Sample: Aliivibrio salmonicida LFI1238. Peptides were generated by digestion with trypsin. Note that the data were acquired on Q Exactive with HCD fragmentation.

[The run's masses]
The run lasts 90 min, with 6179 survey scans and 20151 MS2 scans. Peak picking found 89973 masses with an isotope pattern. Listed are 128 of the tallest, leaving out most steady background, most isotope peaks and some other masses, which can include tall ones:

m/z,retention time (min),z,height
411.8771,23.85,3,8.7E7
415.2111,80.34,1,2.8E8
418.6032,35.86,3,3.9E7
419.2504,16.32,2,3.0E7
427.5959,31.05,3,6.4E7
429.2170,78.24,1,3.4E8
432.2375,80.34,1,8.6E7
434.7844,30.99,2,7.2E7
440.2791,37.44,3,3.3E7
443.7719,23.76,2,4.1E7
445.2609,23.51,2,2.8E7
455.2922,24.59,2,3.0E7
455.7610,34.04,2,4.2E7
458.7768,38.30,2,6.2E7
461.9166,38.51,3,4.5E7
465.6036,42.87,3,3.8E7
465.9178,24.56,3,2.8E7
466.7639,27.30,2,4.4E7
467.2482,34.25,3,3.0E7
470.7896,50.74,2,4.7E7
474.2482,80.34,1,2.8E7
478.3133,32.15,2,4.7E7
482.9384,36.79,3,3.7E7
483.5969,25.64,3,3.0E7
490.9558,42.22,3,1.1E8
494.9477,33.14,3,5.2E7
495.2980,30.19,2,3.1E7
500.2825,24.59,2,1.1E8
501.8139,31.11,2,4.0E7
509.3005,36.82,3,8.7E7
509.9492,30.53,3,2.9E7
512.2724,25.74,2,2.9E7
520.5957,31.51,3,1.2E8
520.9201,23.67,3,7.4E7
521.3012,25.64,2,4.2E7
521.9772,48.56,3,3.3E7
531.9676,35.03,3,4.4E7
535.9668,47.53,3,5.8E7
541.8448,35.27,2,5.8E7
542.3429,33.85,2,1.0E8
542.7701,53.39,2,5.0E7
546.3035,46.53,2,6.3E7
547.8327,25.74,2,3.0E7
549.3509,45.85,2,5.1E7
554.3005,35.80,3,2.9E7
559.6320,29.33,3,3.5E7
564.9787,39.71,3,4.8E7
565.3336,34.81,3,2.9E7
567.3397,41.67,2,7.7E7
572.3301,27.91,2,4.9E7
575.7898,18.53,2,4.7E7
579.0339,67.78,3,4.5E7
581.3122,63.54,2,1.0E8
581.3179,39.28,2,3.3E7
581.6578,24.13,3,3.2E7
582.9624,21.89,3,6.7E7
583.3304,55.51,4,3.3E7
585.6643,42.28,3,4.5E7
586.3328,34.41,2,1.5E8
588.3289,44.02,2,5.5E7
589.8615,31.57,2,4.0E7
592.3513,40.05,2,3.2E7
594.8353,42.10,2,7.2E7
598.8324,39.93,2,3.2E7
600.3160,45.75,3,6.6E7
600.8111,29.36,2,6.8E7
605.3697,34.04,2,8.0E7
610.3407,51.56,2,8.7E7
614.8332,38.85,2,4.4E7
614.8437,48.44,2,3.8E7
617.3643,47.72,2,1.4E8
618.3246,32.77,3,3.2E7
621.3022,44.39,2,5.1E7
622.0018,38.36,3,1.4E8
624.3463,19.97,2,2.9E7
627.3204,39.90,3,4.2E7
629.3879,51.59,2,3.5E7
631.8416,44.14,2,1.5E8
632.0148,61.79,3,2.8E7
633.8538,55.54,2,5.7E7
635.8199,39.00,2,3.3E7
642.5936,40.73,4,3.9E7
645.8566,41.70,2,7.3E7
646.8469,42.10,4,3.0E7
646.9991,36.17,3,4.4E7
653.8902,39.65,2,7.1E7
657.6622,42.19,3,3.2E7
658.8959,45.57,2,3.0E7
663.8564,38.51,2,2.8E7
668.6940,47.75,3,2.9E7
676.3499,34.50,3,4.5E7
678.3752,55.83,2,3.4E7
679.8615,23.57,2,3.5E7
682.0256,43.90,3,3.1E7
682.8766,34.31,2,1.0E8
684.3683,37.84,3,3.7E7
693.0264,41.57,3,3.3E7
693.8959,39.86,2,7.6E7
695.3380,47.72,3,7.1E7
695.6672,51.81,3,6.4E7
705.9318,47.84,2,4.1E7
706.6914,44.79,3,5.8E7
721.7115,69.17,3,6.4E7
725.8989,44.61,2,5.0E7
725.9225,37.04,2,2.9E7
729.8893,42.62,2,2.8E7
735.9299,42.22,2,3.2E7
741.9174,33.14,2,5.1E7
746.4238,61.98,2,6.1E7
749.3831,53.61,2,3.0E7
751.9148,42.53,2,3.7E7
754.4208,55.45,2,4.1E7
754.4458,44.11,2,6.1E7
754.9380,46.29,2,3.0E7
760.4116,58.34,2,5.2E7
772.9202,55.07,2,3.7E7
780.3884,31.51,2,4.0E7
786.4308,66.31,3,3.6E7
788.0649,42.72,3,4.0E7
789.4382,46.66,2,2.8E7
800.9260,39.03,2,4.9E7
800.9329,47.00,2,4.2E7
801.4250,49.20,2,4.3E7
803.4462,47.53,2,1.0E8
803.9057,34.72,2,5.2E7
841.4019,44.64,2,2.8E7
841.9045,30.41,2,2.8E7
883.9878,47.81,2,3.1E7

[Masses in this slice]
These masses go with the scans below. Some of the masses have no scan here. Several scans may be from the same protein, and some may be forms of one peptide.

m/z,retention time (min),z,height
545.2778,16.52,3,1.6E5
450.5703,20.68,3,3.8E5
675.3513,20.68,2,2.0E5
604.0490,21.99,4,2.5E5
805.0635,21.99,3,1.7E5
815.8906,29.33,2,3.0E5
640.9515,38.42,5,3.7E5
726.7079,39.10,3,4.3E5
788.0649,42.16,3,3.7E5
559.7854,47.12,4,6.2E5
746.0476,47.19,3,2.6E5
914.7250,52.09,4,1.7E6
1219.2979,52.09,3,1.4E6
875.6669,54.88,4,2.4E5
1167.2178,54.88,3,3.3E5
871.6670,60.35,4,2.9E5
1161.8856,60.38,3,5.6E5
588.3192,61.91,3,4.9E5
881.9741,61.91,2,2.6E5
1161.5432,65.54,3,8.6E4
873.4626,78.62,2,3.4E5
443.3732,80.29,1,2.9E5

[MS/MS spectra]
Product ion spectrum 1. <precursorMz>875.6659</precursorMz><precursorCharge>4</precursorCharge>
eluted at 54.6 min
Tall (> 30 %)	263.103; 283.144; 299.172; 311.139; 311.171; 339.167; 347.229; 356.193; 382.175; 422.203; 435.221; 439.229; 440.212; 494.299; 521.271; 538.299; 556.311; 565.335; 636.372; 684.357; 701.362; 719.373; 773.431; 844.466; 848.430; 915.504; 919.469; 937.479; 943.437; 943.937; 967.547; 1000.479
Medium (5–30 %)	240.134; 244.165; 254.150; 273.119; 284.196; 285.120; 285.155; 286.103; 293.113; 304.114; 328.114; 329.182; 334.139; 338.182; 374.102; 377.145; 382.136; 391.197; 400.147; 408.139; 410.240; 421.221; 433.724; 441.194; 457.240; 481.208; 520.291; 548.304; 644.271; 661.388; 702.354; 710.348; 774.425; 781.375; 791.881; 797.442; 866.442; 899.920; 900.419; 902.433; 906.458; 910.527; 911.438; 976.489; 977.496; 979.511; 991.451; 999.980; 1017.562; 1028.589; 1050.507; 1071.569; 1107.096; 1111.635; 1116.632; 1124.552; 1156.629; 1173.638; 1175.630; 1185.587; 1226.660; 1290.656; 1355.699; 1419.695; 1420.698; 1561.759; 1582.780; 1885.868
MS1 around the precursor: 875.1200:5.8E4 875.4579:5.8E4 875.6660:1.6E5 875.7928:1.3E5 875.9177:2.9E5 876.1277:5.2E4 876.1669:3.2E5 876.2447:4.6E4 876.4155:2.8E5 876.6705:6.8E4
Peak identities:
347.23,y3 +LSK
494.30,y4 +F
565.34,y5 +A
636.37,y6 +A
773.43,y7 +H
844.47,y8 +A
915.50,y9 +A
1028.59,y10 +L
1175.63,y11 +M(ox)
1290.66,y12 +D
1419.70,y13 +E
710.35,y13^2
791.88,y14^2 +Y
899.92,y16^2 +SE
1885.87,y17 +S
943.44,y17^2
999.98,y18^2 +I
1050.51,y19^2 +T
356.19,b3 +QVQ
457.24,b4 +T
556.31,b5 +V
719.37,b6 +Y
866.44,b7 +F
937.48,b8 +A
548.30,y5-17
1111.64,y11-64
1226.66,y12-64
1355.70,y13-64
911.44,y17-64^2
338.18,b3-18
339.17,b3-17
439.23,b4-18
440.21,b4-17
538.30,b5-18
701.36,b6-18
702.35,b6-17
848.43,b7-18
919.47,b8-18
263.10,internal FD
283.14,internal YF-28
286.10,internal SSE-18
293.11,internal EY
304.11,internal SSE
311.14,internal YF
311.17,internal VQT-18
329.18,internal VQT
334.14,internal AFD
377.15,internal FDN
382.18,internal YFA
408.14,internal YED
481.21,internal FAFD
900.42,y16^2 isotope
943.94,y17^2 isotope
1000.48,y18^2 isotope
1420.70,y13 isotope
Best hit: QVQTVYFAFDNSTISSEYEDM(ox)LAAHAAFLSK
P(correct): 99%
Could also be: none
From: Peptidoglycan-associated lipoprotein (pal, B6EGK4)
Likely interfering peptide: ISYVHEDFPLGTGGALGLLPDDLPK, 3+, precursor 875.46. Ions: y2 244.17, y6 684.36, y7 797.44, y8 910.53, y9 967.55, b8 991.45

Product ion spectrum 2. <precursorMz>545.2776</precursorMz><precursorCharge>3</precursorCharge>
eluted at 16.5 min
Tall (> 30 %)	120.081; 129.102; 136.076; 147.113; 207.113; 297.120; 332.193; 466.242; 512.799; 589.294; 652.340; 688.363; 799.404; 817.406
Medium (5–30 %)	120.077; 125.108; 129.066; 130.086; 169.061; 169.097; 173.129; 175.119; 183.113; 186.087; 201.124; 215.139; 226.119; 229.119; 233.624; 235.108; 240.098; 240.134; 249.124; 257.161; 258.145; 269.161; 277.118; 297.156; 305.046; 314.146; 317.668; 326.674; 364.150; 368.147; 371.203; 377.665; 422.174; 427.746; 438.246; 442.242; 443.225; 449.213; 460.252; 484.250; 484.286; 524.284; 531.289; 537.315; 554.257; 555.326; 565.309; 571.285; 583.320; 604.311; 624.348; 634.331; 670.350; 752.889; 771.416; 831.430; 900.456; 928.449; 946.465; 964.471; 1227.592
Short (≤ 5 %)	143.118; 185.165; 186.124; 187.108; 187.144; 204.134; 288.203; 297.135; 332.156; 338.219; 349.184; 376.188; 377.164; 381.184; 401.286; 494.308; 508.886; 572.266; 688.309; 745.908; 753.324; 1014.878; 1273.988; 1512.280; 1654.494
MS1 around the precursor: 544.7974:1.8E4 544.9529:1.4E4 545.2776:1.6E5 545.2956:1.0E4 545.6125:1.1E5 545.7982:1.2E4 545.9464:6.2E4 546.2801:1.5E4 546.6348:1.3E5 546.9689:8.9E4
Peak identities: no ion series assigned
Best hit: no confident match

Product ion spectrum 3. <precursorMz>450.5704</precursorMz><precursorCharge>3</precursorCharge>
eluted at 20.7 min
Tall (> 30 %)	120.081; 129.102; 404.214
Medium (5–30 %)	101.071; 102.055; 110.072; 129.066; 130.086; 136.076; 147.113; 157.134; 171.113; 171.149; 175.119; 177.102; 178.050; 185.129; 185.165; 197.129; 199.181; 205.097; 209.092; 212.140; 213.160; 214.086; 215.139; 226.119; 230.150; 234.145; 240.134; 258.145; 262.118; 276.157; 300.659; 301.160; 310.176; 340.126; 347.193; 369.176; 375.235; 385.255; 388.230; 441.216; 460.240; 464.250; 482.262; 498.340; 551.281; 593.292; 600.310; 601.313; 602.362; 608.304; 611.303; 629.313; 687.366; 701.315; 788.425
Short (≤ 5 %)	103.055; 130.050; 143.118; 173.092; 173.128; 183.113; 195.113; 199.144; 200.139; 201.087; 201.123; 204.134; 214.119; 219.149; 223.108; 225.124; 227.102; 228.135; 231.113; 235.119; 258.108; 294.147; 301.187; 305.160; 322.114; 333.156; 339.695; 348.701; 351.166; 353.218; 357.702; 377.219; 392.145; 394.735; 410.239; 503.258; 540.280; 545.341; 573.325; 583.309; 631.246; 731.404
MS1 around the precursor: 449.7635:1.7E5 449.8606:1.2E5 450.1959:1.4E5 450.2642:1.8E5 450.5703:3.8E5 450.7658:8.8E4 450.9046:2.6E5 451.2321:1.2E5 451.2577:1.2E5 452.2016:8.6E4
Peak identities:
147.11,y1 +K
276.16,y2 +E
347.19,y3 +A
404.21,y4 +G
551.28,y5 +F
608.30,y6 +G
629.31,b5
129.10,y1-18
130.09,y1-17
258.15,y2-18
225.12,b2-18
353.22,b3-18
482.26,b4-18
611.30,b5-18
593.29,b11-18^2
102.06,a1
215.14,a2
258.11,internal GAE
262.12,internal GFG
333.16,internal GFGA
120.08,immonium F
Best hit: ELKEEIGFGAEK
P(correct): 99%
Could also be: none
From: ADP compounds hydrolase NudE (nudE, B6ENW0)

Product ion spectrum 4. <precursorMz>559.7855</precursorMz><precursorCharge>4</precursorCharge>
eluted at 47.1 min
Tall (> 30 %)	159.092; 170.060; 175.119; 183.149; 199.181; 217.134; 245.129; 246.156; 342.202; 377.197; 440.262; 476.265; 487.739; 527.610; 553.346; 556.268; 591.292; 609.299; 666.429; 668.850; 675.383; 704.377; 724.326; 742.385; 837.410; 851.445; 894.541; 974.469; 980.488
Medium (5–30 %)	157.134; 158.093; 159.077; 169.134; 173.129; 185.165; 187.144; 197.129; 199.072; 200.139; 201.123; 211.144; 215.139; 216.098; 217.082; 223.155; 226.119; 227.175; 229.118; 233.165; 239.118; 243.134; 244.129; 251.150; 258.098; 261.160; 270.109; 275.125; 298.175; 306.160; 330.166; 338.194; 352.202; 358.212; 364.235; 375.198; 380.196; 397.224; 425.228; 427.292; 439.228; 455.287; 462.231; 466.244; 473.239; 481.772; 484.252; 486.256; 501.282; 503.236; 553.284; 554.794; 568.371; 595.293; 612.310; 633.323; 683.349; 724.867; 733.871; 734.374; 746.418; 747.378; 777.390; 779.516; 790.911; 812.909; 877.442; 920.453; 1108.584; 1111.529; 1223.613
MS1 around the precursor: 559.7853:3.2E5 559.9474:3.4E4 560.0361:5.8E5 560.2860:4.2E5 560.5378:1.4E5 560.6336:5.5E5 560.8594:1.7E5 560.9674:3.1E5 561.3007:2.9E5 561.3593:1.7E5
Peak identities:
175.12,y1 +R
246.16,y2 +A
375.20,y3 +E
462.23,y4 +S
609.30,y5 +F
724.33,y6 +D
837.41,y7 +L
974.47,y8 +H
487.74,y8^2
1111.53,y9 +H
556.27,y9^2
733.87,y12^2 +ELL
777.39,y13^2 +S
812.91,y14^2 +A
920.45,y16^2 +SQ
397.22,b3 +WPL
484.25,b4 +S
612.31,b5 +Q
683.35,b6 +A
158.09,y1-17
591.29,y5-18
724.87,y12-18^2
466.24,b4-18
595.29,b5-17
298.18,internal PLS
330.17,internal SEL
364.24,internal LLH
503.24,internal HHLD
159.09,immonium W
734.37,y12^2 isotope
Best hit: WPLSQASELLHHLDFSEAR
P(correct): 99%
Could also be: none
From: ADP compounds hydrolase NudE (nudE, B6ENW0)
Likely interfering peptide: VPFLDKEFIDVAMR, 3+, precursor 560.63. Ions: b2 197.13, y2 306.16, y3 377.20, y4 476.27, y6 704.38, y7 851.45, y8 980.49, y9 1108.58, y10 1223.61

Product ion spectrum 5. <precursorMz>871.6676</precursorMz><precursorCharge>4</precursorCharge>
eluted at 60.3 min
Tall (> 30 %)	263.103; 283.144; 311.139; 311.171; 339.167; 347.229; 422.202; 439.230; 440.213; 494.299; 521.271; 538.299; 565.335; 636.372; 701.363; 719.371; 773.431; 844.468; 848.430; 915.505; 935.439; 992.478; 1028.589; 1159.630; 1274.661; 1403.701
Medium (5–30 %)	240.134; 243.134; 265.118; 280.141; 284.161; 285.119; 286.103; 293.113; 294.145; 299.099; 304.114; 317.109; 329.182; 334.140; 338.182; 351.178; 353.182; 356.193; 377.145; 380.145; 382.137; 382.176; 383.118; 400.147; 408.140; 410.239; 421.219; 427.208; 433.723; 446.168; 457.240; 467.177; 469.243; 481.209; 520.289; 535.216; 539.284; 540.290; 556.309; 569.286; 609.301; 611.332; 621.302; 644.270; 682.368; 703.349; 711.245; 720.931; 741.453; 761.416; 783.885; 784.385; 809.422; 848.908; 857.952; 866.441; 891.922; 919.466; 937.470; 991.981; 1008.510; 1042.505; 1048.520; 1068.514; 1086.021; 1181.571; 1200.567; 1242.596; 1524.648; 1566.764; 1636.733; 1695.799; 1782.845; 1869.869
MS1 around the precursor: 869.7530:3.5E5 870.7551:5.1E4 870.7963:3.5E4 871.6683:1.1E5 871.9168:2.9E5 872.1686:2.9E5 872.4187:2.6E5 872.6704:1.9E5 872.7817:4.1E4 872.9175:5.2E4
Relative to scan 1, this peptide measures about 15.99 Da lighter. Shared peaks include that scan's y3, y4, y5, y6, y7, y8, y9 and y10. Moved by the same mass, divided by the ion's charge: that scan's y11 to 1159.63, y12 to 1274.66, y13 to 1403.70, y14^2 to 783.89, y16^2 to 891.92.
Peak identities:
347.23,y3 +LSK
494.30,y4 +F
565.34,y5 +A
636.37,y6 +A
773.43,y7 +H
844.47,y8 +A
915.51,y9 +A
1028.59,y10 +L
1159.63,y11 +M
1274.66,y12 +D
1403.70,y13 +E
1566.76,y14 +Y
783.89,y14^2
1695.80,y15 +E
1782.85,y16 +S
891.92,y16^2
1869.87,y17 +S
935.44,y17^2
991.98,y18^2 +I
1042.51,y19^2 +T
1086.02,y20^2 +S
1200.57,y22^2 +DN
356.19,b3 +QVQ
457.24,b4 +T
556.31,b5 +V
719.37,b6 +Y
866.44,b7 +F
937.47,b8 +A
338.18,b3-18
339.17,b3-17
439.23,b4-18
440.21,b4-17
538.30,b5-18
539.28,b5-17
701.36,b6-18
848.43,b7-18
919.47,b8-18
1181.57,b10-18
263.10,internal FD
265.12,internal EY-28
280.14,internal AAH
283.14,internal YF-28
286.10,internal SSE-18
293.11,internal EY
299.10,internal DNS-18
304.11,internal SSE
311.14,internal YF
311.17,internal VQT-18
317.11,internal DNS
329.18,internal VQT
334.14,internal AFD
351.18,internal AAHA
377.15,internal FDN
380.15,internal SEY
382.18,internal YFA
408.14,internal YED
427.21,internal HAAF
467.18,internal SSEY
481.21,internal FAFD
784.39,y14^2 isotope
992.48,y18^2 isotope
Best hit: QVQTVYFAFDNSTISSEYEDMLAAHAAFLSK
P(correct): 99%
Could also be: none
From: Peptidoglycan-associated lipoprotein (pal, B6EGK4)

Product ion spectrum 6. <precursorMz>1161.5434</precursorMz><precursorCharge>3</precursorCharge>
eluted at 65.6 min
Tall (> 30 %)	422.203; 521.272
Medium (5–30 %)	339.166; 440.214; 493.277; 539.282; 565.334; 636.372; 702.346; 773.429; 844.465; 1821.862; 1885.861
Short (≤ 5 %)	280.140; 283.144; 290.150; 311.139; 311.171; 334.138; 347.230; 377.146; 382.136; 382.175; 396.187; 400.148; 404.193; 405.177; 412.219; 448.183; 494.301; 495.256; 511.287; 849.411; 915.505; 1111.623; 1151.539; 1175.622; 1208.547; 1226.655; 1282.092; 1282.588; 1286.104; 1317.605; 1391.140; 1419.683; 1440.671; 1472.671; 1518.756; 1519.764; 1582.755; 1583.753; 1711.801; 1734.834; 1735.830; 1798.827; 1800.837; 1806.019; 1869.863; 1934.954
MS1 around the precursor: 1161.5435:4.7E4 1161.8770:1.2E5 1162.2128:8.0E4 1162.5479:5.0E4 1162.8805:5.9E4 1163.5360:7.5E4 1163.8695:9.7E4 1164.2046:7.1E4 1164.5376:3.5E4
Compared with scan 1, the neutral mass is about 17.03 Da lighter. Shared peaks include that scan's y5, y6, y7, y8, y9, y11, y13 and y17. Shifted by that mass: that scan's b3 to 339.17, b4 to 440.21, b5 to 539.28, b6 to 702.35, b7 to 849.41.
Peak identities:
347.23,y3 +LSK
494.30,y4 +F
565.33,y5 +A
636.37,y6 +A
773.43,y7 +H
844.47,y8 +A
915.51,y9 +A
1175.62,y11 +M(ox)L
1419.68,y13 +ED
1582.76,y14 +Y
1711.80,y15 +E
1798.83,y16 +S
1885.86,y17 +S
1208.55,y22^2
1282.09,y23^2 +F
1317.61,y24^2 +A
1391.14,y25^2 +F
1472.67,y26^2 +Y
339.17,b3 +(pyro)-QVQ
440.21,b4 +T
539.28,b5 +V
702.35,b6 +Y
849.41,b7 +F
1111.62,y11-64
1226.66,y12-64
1518.76,y14-64
1734.83,y16-64
1821.86,y17-64
1934.95,y18-64
1440.67,y26-64^2
422.20,b4-18
521.27,b5-18
311.17,a3
412.22,a4
511.29,a5
280.14,internal AAH
283.14,internal YF-28
290.15,internal AAF
311.14,internal YF
334.14,internal AFD
377.15,internal FDN
382.18,internal YFA
448.18,internal AFDN
1282.59,y23^2 isotope
1519.76,y14-64 isotope
1583.75,y14 isotope
1735.83,y16-64 isotope
Best hit: (pyro)-QVQTVYFAFDNSTISSEYEDM(ox)LAAHAAFLSK
P(correct): 99%
Could also be: none
From: Peptidoglycan-associated lipoprotein (pal, B6EGK4)

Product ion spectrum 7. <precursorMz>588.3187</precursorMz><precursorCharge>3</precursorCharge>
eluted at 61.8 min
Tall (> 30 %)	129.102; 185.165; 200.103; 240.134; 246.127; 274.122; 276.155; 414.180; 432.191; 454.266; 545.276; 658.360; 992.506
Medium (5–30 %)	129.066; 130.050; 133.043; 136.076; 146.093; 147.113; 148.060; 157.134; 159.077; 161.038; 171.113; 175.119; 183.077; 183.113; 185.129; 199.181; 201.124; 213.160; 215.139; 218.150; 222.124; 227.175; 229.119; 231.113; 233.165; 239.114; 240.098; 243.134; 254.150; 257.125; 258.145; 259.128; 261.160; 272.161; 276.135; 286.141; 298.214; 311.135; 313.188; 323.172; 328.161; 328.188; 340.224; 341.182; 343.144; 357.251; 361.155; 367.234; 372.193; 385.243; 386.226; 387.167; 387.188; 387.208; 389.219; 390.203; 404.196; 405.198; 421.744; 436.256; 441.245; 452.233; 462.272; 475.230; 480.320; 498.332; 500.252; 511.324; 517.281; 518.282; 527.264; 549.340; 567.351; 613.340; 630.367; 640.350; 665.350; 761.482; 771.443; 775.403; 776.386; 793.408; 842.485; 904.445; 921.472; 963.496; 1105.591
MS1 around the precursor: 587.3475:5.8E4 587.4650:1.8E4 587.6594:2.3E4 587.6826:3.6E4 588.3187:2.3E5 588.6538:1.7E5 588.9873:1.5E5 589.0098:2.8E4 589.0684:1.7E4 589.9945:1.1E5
Peak identities:
148.06,y1 +E
276.16,y2 +K
405.20,y3 +E
518.28,y4 +L
665.35,y5 +F
793.41,y6 +Q
921.47,y7 +Q
992.51,y8 +A
1105.59,y9 +L
274.12,b2 +C(cam)I
361.16,b3 +S
432.19,b4 +A
545.28,b5 +L
658.36,b6 +L
771.44,b7 +L
842.49,b8 +A
130.05,y1-18
258.15,y2-18
259.13,y2-17
387.19,y3-18
775.40,y6-18
776.39,y6-17
904.45,y7-17
452.23,y7-18^2
343.14,b3-18
414.18,b4-18
527.26,b5-18
640.35,b6-18
133.04,a1
246.13,a2
404.20,a4
517.28,a5
630.37,a6
157.13,internal AL-28
159.08,internal SA
183.11,internal IS-18
185.13,internal AL
199.18,internal LL-28
200.10,internal AQ
201.12,internal IS
215.14,internal LE-28
227.18,internal LL
233.17,internal FL-28
243.13,internal LE
254.15,internal ISA-18
257.13,internal QQ
261.16,internal FL
272.16,internal ISA
276.14,internal QF
298.21,internal ALL
313.19,internal LAQ
328.16,internal AQQ
372.19,internal FLE-18
385.24,internal ISAL
389.22,internal QFL
390.20,internal FLE
441.25,internal LAQQ
475.23,internal AQQF
Best hit: C(cam)ISALLLAQQFLEKE
P(correct): 99%
Could also be: none
From: ADP compounds hydrolase NudE (nudE, B6ENW0)

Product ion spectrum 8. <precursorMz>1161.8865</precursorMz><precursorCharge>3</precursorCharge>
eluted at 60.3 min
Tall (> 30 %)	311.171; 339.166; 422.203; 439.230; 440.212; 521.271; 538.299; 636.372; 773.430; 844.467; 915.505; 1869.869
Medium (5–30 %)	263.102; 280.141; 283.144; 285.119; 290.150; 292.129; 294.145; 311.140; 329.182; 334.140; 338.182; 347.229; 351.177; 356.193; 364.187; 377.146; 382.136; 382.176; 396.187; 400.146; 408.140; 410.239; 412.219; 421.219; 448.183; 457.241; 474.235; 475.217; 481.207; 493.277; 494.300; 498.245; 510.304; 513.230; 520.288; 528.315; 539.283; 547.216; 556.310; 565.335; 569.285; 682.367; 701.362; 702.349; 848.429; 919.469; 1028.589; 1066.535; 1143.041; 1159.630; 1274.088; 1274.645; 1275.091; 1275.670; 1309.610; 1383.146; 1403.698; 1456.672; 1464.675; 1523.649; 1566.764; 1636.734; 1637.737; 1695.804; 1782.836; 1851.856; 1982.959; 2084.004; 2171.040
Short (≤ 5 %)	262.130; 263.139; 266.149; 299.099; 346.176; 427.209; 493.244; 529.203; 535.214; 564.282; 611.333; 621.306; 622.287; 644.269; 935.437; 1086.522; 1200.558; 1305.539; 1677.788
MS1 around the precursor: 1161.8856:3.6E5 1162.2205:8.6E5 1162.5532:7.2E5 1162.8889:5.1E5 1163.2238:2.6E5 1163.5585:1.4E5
Same neutral mass as scan 5, in a different charge state and at about the same time. Recurring here: that scan's y12, y13, y14, y15, y16, y17, y17^2 and y22^2.
Peak identities:
347.23,y3 +LSK
494.30,y4 +F
565.34,y5 +A
636.37,y6 +A
773.43,y7 +H
844.47,y8 +A
915.51,y9 +A
1028.59,y10 +L
1159.63,y11 +M
1274.65,y12 +D
1403.70,y13 +E
702.35,y13^2
1566.76,y14 +Y
1695.80,y15 +E
1782.84,y16 +S
1869.87,y17 +S
935.44,y17^2
1982.96,y18 +I
2084.00,y19 +T
2171.04,y20 +S
1143.04,y21^2 +N
1200.56,y22^2 +D
1274.09,y23^2 +F
1309.61,y24^2 +A
1383.15,y25^2 +F
1464.68,y26^2 +Y
356.19,b3 +QVQ
457.24,b4 +T
556.31,b5 +V
1677.79,y15-18
1851.86,y17-18
338.18,b3-18
339.17,b3-17
439.23,b4-18
440.21,b4-17
538.30,b5-18
539.28,b5-17
701.36,b6-18
848.43,b7-18
919.47,b8-18
1066.54,b9-18
528.32,a5
263.10,internal FD
263.14,internal VY
280.14,internal AAH
283.14,internal YF-28
290.15,internal AAF
311.14,internal YF
311.17,internal VQT-18
329.18,internal VQT
334.14,internal AFD
346.18,internal TVY-18
351.18,internal AAHA
364.19,internal TVY
377.15,internal FDN
382.18,internal YFA
408.14,internal YED
427.21,internal HAAF
448.18,internal AFDN
481.21,internal FAFD
Best hit: QVQTVYFAFDNSTISSEYEDMLAAHAAFLSK
P(correct): 99%
Could also be: none
From: Peptidoglycan-associated lipoprotein (pal, B6EGK4)

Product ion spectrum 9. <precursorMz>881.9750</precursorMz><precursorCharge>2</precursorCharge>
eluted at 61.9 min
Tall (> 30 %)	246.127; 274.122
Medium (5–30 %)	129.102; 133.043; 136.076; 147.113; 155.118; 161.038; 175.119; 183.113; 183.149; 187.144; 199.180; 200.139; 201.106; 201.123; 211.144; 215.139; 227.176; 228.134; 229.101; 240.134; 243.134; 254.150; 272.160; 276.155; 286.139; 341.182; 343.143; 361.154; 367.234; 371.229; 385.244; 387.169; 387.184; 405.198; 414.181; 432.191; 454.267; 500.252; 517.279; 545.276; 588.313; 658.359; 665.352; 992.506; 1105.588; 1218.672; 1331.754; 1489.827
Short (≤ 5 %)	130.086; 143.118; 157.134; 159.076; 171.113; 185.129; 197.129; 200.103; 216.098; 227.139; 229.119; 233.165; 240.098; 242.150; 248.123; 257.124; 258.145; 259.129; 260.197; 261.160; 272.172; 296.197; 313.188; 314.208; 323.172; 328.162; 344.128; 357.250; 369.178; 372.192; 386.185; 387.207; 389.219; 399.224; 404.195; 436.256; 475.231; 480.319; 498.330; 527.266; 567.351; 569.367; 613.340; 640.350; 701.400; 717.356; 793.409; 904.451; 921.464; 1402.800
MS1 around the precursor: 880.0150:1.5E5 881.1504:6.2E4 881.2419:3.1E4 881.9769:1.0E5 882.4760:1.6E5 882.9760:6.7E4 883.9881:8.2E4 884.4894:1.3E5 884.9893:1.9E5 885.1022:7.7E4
Same neutral mass as scan 7, in a different charge state and at about the same time. The peaks in common include that scan's b6, y2, y3, y5, y6, y7, y8 and y9.
Peak identities:
276.16,y2 +KE
405.20,y3 +E
665.35,y5 +FL
793.41,y6 +Q
921.46,y7 +Q
992.51,y8 +A
1105.59,y9 +L
1218.67,y10 +L
1331.75,y11 +L
1402.80,y12 +A
1489.83,y13 +S
274.12,b2 +C(cam)I
361.15,b3 +S
432.19,b4 +A
545.28,b5 +L
658.36,b6 +L
258.15,y2-18
259.13,y2-17
387.18,y3-18
343.14,b3-18
414.18,b4-18
527.27,b5-18
640.35,b6-18
133.04,a1
246.13,a2
404.20,a4
517.28,a5
157.13,internal AL-28
159.08,internal SA
183.11,internal IS-18
185.13,internal AL
199.18,internal LL-28
200.10,internal AQ
201.12,internal IS
215.14,internal LE-28
227.18,internal LL
233.17,internal FL-28
243.13,internal LE
254.15,internal ISA-18
257.12,internal QQ
261.16,internal FL
272.16,internal ISA
313.19,internal LAQ
328.16,internal AQQ
371.23,internal LEK
385.24,internal ISAL
389.22,internal QFL
475.23,internal AQQF
Best hit: C(cam)ISALLLAQQFLEKE
P(correct): 99%
Could also be: none
From: ADP compounds hydrolase NudE (nudE, B6ENW0)

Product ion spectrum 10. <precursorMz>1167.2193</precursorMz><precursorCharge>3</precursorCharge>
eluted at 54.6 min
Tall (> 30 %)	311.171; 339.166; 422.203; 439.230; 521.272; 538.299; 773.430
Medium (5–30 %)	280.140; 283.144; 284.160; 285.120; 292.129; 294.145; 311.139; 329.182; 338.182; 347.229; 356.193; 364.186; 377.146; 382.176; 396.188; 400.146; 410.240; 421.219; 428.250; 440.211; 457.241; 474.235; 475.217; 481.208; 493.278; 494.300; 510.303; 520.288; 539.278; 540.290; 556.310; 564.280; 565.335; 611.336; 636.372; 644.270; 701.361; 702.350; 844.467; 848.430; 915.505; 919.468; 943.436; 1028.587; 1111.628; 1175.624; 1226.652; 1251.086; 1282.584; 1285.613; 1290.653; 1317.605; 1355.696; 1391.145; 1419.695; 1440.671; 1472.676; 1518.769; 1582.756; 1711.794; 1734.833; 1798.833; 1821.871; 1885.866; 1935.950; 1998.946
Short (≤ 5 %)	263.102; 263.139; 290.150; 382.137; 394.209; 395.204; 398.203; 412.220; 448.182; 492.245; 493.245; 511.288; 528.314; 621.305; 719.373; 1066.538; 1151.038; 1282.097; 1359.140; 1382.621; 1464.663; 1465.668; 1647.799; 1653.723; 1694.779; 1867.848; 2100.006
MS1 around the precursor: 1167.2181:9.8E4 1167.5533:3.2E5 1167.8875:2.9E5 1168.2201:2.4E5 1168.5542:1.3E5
Same neutral mass as scan 1, at another charge and at about the same time. The peaks in common include scan 1's y8, y9, y10, y11, y12, y13, y17 and y17^2.
Peak identities:
347.23,y3 +LSK
494.30,y4 +F
565.34,y5 +A
636.37,y6 +A
773.43,y7 +H
844.47,y8 +A
915.51,y9 +A
1028.59,y10 +L
1175.62,y11 +M(ox)
1290.65,y12 +D
1419.70,y13 +E
1582.76,y14 +Y
1711.79,y15 +E
1798.83,y16 +S
1885.87,y17 +S
943.44,y17^2
1998.95,y18 +I
2100.01,y19 +T
1151.04,y21^2 +NS
1282.10,y23^2 +FD
1317.61,y24^2 +A
1391.15,y25^2 +F
1472.68,y26^2 +Y
356.19,b3 +QVQ
457.24,b4 +T
556.31,b5 +V
719.37,b6 +Y
1111.63,y11-64
1226.65,y12-64
1355.70,y13-64
1518.77,y14-64
1647.80,y15-64
1694.78,y15-17
1734.83,y16-64
1821.87,y17-64
1867.85,y17-18
1285.61,y24-64^2
1359.14,y25-64^2
1440.67,y26-64^2
338.18,b3-18
339.17,b3-17
439.23,b4-18
440.21,b4-17
538.30,b5-18
539.28,b5-17
701.36,b6-18
702.35,b6-17
848.43,b7-18
919.47,b8-18
1066.54,b9-18
528.31,a5
263.10,internal FD
263.14,internal VY
280.14,internal AAH
283.14,internal YF-28
290.15,internal AAF
311.14,internal YF
311.17,internal VQT-18
329.18,internal VQT
364.19,internal TVY
377.15,internal FDN
382.18,internal YFA
428.25,internal VQTV
448.18,internal AFDN
481.21,internal FAFD
492.25,internal QTVY
Best hit: QVQTVYFAFDNSTISSEYEDM(ox)LAAHAAFLSK
P(correct): 99%
Could also be: none
From: Peptidoglycan-associated lipoprotein (pal, B6EGK4)

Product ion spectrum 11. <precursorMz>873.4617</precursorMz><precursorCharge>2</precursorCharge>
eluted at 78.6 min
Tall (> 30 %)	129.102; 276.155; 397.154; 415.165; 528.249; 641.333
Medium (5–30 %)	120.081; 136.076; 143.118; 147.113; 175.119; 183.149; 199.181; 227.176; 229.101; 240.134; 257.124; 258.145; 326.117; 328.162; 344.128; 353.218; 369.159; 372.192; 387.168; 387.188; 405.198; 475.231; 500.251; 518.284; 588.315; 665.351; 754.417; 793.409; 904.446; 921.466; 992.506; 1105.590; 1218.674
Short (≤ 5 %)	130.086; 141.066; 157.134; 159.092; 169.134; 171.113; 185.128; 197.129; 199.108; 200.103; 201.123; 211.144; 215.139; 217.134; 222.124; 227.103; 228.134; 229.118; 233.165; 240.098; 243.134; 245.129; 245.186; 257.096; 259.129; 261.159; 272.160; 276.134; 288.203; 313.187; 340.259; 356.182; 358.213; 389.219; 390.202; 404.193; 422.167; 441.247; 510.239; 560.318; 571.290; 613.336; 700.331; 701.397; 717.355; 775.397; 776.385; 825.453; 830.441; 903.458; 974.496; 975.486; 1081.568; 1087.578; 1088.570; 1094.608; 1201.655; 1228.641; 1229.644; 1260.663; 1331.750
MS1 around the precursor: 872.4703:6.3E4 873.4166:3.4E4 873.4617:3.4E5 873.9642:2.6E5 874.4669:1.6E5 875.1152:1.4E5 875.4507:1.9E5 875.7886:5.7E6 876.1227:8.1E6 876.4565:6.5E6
Compared with scan 7, the neutral mass is about 17.03 Da lighter. The peaks in common include scan 7's y2, y3, y4, y5, y6, y7, y8 and y9. Shifted by that mass: that scan's b2 to 257.10, b3 to 344.13, b4 to 415.17, b5 to 528.25, b6 to 641.33.
Peak identities:
276.16,y2 +KE
405.20,y3 +E
518.28,y4 +L
665.35,y5 +F
793.41,y6 +Q
921.47,y7 +Q
992.51,y8 +A
1105.59,y9 +L
1218.67,y10 +L
1331.75,y11 +L
257.10,b2 +C(pyrocam)I
344.13,b3 +S
415.17,b4 +A
528.25,b5 +L
641.33,b6 +L
754.42,b7 +L
825.45,b8 +A
1081.57,b10 +QQ
1228.64,b11 +F
258.15,y2-18
259.13,y2-17
387.19,y3-18
775.40,y6-18
776.39,y6-17
903.46,y7-18
904.45,y7-17
974.50,y8-18
975.49,y8-17
1087.58,y9-18
1088.57,y9-17
1201.66,y10-17
326.12,b3-18
397.15,b4-18
510.24,b5-18
229.10,a2
387.17,a4
500.25,a5
613.34,a6
157.13,internal AL-28
185.13,internal AL
199.18,internal LL-28
200.10,internal AQ
201.12,internal IS
215.14,internal LE-28
227.18,internal LL
233.17,internal FL-28
243.13,internal LE
257.12,internal QQ
261.16,internal FL
272.16,internal ISA
276.13,internal QF
313.19,internal LAQ
328.16,internal AQQ
340.26,internal LLL
372.19,internal FLE-18
389.22,internal QFL
390.20,internal FLE
404.19,internal QQF
441.25,internal LAQQ
475.23,internal AQQF
120.08,immonium F
1229.64,b11 isotope
Best hit: C(pyrocam)ISALLLAQQFLEKE
P(correct): 75%
Could also be: none
From: ADP compounds hydrolase NudE (nudE, B6ENW0), if the peptide is right

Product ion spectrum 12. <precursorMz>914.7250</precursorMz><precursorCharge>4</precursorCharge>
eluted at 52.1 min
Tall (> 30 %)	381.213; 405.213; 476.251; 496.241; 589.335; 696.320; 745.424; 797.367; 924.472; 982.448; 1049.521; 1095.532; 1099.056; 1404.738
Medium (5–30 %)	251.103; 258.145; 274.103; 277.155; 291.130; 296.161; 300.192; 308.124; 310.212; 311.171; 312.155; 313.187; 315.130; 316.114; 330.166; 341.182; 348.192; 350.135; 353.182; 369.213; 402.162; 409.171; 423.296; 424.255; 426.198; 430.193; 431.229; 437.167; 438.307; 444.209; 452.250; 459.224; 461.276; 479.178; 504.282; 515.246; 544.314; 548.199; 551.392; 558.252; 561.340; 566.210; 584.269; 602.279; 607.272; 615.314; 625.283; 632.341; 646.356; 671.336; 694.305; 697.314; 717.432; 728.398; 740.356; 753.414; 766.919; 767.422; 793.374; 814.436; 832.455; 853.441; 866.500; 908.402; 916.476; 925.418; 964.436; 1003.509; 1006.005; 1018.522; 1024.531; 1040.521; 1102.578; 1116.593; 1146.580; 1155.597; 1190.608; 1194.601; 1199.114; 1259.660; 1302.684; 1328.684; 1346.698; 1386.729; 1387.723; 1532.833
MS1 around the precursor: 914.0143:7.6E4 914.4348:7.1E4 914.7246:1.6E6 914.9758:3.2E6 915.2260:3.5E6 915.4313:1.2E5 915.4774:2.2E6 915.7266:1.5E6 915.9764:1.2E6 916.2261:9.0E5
Peak identities:
381.21,y3 +YAK
496.24,y4 +D
625.28,y5 +E
696.32,y6 +A
797.37,y7 +T
925.42,y8 +Q
982.45,y9 +G
1095.53,y10 +L
1194.60,y11 +V
1404.74,y13 +PL
1532.83,y14 +K
766.92,y14^2
924.47,y17^2 +GEE
1006.01,y18^2 +Y
1049.52,y19^2 +S
1099.06,y20^2 +V
1155.60,y21^2 +I
1199.11,y22^2 +S
277.16,b2 +YL
405.21,b3 +Q
476.25,b4 +A
589.34,b5 +L
646.36,b6 +G
745.42,b7 +V
832.46,b8 +S
1018.52,b10 +AD
1146.58,b11 +Q
1259.66,b12 +I
1346.70,b13 +S
607.27,y5-18
908.40,y8-17
964.44,y9-18
1386.73,y13-18
1040.52,y19-18^2
1190.61,y22-17^2
459.22,b4-17
728.40,b7-17
1328.68,b13-18
561.34,a5
717.43,a7
251.10,internal SY
258.15,internal EK
274.10,internal SAD
300.19,internal SIV
308.12,internal SYG
310.21,internal PLV
313.19,internal LQA
315.13,internal ADQ
316.11,internal GEE
350.14,internal YGE
402.16,internal SADQ
423.30,internal PLVL
430.19,internal QTAE
437.17,internal SYGE
438.31,internal KPLV
444.21,internal DQIS
479.18,internal YGEE
767.42,y14^2 isotope
1387.72,y13-18 isotope
Best hit: YLQALGVSADQISIVSYGEEKPLVLGQTAEDYAK
P(correct): 99%
Could also be: none
From: Peptidoglycan-associated lipoprotein (pal, B6EGK4)

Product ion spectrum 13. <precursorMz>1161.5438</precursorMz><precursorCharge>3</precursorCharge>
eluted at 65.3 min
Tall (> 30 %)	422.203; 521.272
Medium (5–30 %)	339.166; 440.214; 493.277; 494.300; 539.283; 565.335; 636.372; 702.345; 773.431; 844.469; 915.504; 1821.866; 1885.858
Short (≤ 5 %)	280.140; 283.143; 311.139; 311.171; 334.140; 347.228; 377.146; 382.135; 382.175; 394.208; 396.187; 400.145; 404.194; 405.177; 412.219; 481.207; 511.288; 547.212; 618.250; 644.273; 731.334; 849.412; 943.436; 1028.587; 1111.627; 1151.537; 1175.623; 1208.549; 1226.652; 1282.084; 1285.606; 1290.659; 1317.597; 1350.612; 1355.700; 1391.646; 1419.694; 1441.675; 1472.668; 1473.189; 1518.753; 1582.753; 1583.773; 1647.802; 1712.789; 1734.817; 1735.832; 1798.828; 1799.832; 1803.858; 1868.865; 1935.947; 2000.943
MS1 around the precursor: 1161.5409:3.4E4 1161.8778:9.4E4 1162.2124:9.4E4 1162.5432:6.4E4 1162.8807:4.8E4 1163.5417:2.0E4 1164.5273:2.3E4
Same precursor as scan 6 and at about the same time. Recurring here: that scan's y13, y14, y16, y17, y22^2, y23^2, y24^2 and y26^2.
Peak identities:
347.23,y3 +LSK
494.30,y4 +F
565.34,y5 +A
636.37,y6 +A
773.43,y7 +H
844.47,y8 +A
915.50,y9 +A
1028.59,y10 +L
1175.62,y11 +M(ox)
1290.66,y12 +D
1419.69,y13 +E
1582.75,y14 +Y
1798.83,y16 +SE
1885.86,y17 +S
943.44,y17^2
1208.55,y22^2
1282.08,y23^2 +F
1317.60,y24^2 +A
1472.67,y26^2 +YF
339.17,b3 +(pyro)-QVQ
440.21,b4 +T
539.28,b5 +V
702.35,b6 +Y
849.41,b7 +F
1111.63,y11-64
1226.65,y12-64
1355.70,y13-64
1518.75,y14-64
1647.80,y15-64
1821.87,y17-64
1285.61,y24-64^2
422.20,b4-18
521.27,b5-18
311.17,a3
412.22,a4
511.29,a5
280.14,internal AAH
283.14,internal YF-28
311.14,internal YF
334.14,internal AFD
377.15,internal FDN
382.18,internal YFA
481.21,internal FAFD
1799.83,y16 isotope
Best hit: (pyro)-QVQTVYFAFDNSTISSEYEDM(ox)LAAHAAFLSK
P(correct): 99%
Could also be: none
From: Peptidoglycan-associated lipoprotein (pal, B6EGK4)

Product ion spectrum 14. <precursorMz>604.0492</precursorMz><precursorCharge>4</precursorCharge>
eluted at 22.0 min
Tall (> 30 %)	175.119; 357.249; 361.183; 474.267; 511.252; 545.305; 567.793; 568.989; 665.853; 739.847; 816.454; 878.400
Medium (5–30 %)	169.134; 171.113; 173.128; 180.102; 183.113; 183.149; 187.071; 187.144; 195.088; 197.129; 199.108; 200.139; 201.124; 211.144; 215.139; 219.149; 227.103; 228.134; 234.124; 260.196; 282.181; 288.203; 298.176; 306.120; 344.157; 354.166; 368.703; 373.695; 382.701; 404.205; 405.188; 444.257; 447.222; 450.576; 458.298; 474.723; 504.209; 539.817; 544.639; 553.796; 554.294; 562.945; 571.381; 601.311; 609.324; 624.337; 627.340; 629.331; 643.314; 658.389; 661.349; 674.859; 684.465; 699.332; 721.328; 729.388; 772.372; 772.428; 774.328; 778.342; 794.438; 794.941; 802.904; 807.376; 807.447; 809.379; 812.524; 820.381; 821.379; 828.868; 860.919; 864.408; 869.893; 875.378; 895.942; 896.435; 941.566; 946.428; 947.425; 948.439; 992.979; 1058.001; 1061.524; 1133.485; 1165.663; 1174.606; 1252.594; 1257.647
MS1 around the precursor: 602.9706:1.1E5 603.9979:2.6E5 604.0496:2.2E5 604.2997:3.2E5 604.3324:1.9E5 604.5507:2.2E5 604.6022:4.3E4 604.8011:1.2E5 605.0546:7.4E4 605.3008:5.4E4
Peak identities:
175.12,y1 +R
361.18,y3 +GE
474.27,y4 +L
545.31,y5 +A
658.39,y6 +I
772.43,y7 +N
802.90,y14^2
895.94,y16^2 +AD
643.31,y17^3 +H
992.98,y18^2 +G
201.12,b2 +VT
809.38,b8
1252.59,b12
739.85,b14^2 +PE
821.38,b15^2 +Y
878.40,b16^2 +N
344.16,y3-17
183.11,b2-18
282.18,b3-18
869.89,b16-17^2
173.13,a2
504.21,internal PEYN
Best hit: VTVEGHADERGTPEYNIALGER
P(correct): 99%
Could also be: none
From: Peptidoglycan-associated lipoprotein (pal, B6EGK4)

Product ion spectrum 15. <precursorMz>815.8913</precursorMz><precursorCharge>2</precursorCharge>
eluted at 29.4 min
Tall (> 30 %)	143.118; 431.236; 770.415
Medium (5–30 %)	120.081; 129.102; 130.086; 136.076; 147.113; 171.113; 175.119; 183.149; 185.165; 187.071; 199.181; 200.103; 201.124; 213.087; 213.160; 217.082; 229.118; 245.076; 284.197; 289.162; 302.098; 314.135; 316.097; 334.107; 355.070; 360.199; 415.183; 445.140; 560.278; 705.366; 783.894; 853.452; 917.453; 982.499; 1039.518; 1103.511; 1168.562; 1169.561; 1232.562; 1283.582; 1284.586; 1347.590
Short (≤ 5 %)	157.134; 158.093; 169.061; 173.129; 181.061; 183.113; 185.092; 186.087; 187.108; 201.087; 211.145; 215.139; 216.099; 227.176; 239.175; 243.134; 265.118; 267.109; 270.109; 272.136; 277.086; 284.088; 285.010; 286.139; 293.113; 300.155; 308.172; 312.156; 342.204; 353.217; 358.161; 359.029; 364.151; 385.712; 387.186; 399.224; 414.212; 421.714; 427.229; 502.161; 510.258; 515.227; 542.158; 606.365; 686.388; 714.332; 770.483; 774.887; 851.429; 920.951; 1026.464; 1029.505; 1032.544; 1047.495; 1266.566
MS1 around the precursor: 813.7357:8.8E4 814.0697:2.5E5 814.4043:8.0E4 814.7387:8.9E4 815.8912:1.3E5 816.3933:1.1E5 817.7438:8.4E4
Peak identities:
175.12,y1 +R
289.16,y2 +N
360.20,y3 +A
431.24,y4 +A
560.28,y5 +E
770.42,y7 +PI
385.71,y7^2
917.45,y8 +M(ox)
1103.51,y10 +GE
1232.56,y11 +E
1347.59,y12 +D
171.11,b2 +GL
284.20,b3 +I
399.22,b4 +D
714.33,b7 +EGE
158.09,y1-17
272.14,y2-17
414.21,y4-17
853.45,y8-64
982.50,y9-64
1039.52,y10-64
1168.56,y11-64
1283.58,y12-64
510.26,b5-18
143.12,a2
783.89,precursor-64^2
169.06,internal EG-18
183.15,internal PI-28
186.09,internal AN
187.07,internal EG
199.18,internal LI-28
201.09,internal EA
201.12,internal ID-28
211.15,internal PI
215.14,internal IE-28
217.08,internal DE-28
227.18,internal LI
229.12,internal ID
243.13,internal IE
245.08,internal DE
277.09,internal EM(ox)
284.09,internal DEG-18
302.10,internal DEG
316.10,internal GEM(ox)-18
334.11,internal GEM(ox)
342.20,internal LID
358.16,internal IDE
415.18,internal IDEG
1169.56,y11-64 isotope
1284.59,y12-64 isotope
Best hit: GLIDEGEM(ox)PIEAANR
P(correct): 99%
Could also be: none
From: ADP compounds hydrolase NudE (nudE, B6ENW0)

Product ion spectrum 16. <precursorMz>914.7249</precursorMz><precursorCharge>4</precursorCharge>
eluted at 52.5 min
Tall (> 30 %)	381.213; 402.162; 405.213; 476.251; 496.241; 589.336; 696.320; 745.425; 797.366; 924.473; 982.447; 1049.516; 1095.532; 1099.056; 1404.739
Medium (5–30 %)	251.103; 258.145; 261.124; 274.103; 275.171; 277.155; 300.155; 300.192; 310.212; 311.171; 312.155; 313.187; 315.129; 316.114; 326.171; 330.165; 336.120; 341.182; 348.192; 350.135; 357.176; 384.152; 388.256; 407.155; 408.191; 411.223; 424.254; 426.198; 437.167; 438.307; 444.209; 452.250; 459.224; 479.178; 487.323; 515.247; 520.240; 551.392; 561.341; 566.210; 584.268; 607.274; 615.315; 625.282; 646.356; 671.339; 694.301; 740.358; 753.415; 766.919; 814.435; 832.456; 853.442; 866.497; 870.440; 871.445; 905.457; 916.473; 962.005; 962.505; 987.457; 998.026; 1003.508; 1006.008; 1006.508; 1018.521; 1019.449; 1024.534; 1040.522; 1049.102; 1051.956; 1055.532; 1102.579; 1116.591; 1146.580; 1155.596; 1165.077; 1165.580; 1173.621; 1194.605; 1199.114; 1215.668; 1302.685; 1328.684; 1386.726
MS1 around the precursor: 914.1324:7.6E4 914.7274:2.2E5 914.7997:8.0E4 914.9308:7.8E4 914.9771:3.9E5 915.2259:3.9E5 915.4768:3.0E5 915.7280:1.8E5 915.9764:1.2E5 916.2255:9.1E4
The same precursor as scan 12 and at about the same time. The peaks in common include scan 12's y13, y14^2, y17^2, y18^2, y19^2, y20^2, y21^2 and y22^2.
Peak identities:
381.21,y3 +YAK
496.24,y4 +D
625.28,y5 +E
696.32,y6 +A
797.37,y7 +T
982.45,y9 +GQ
1095.53,y10 +L
1194.61,y11 +V
1404.74,y13 +PL
766.92,y14^2 +K
924.47,y17^2 +GEE
1006.01,y18^2 +Y
1049.52,y19^2 +S
1099.06,y20^2 +V
1155.60,y21^2 +I
1199.11,y22^2 +S
277.16,b2 +YL
405.21,b3 +Q
476.25,b4 +A
589.34,b5 +L
646.36,b6 +G
745.43,b7 +V
832.46,b8 +S
1018.52,b10 +AD
1146.58,b11 +Q
607.27,y5-18
1386.73,y13-18
1040.52,y19-18^2
459.22,b4-17
1328.68,b13-18
561.34,a5
251.10,internal SY
258.15,internal EK
274.10,internal SAD
300.19,internal SIV
310.21,internal PLV
313.19,internal LQA
315.13,internal ADQ
316.11,internal GEE
350.14,internal YGE
357.18,internal DQI
402.16,internal SADQ
437.17,internal SYGE
438.31,internal KPLV
444.21,internal DQIS
479.18,internal YGEE
1006.51,y18^2 isotope
Best hit: YLQALGVSADQISIVSYGEEKPLVLGQTAEDYAK
P(correct): 99%
Could also be: none
From: Peptidoglycan-associated lipoprotein (pal, B6EGK4)

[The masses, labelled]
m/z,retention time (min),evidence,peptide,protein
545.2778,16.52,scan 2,unassigned,-
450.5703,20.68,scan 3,ELKEEIGFGAEK,nudE
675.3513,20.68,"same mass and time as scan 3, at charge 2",ELKEEIGFGAEK,nudE
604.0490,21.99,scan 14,VTVEGHADERGTPEYNIALGER,pal
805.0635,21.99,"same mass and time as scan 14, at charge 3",VTVEGHADERGTPEYNIALGER,pal
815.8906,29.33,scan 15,GLIDEGEM(ox)PIEAANR,nudE
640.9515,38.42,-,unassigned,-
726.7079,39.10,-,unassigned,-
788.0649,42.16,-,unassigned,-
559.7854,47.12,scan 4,WPLSQASELLHHLDFSEAR,nudE
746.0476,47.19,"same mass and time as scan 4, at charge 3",WPLSQASELLHHLDFSEAR,nudE
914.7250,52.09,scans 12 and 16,YLQALGVSADQISIVSYGEEKPLVLGQTAEDYAK,pal
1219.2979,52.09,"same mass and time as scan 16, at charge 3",YLQALGVSADQISIVSYGEEKPLVLGQTAEDYAK,pal
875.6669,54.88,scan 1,QVQTVYFAFDNSTISSEYEDM(ox)LAAHAAFLSK,pal
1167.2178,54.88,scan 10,QVQTVYFAFDNSTISSEYEDM(ox)LAAHAAFLSK,pal
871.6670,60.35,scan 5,QVQTVYFAFDNSTISSEYEDMLAAHAAFLSK,pal
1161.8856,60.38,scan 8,QVQTVYFAFDNSTISSEYEDMLAAHAAFLSK,pal
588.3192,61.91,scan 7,C(cam)ISALLLAQQFLEKE,nudE
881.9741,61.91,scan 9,C(cam)ISALLLAQQFLEKE,nudE
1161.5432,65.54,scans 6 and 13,(pyro)-QVQTVYFAFDNSTISSEYEDM(ox)LAAHAAFLSK,pal
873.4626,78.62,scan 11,C(pyrocam)ISALLLAQQFLEKE (uncertain),"nudE, if the peptide is right"
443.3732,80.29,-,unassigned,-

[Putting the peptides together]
- Scans 1, 5, 6, 8, 10, 12, 13, 14 and 16: 3 peptides of Peptidoglycan-associated lipoprotein (pal, B6EGK4). These scans cover residues 79-109, 115-136 and 144-177 of its 185 residues.
- Scans 3, 4, 7, 9 and 15: 4 peptides of ADP compounds hydrolase NudE (nudE, B6ENW0). These scans cover residues 80-106 and 150-183 of its 183 residues. Scan 11 may belong here too.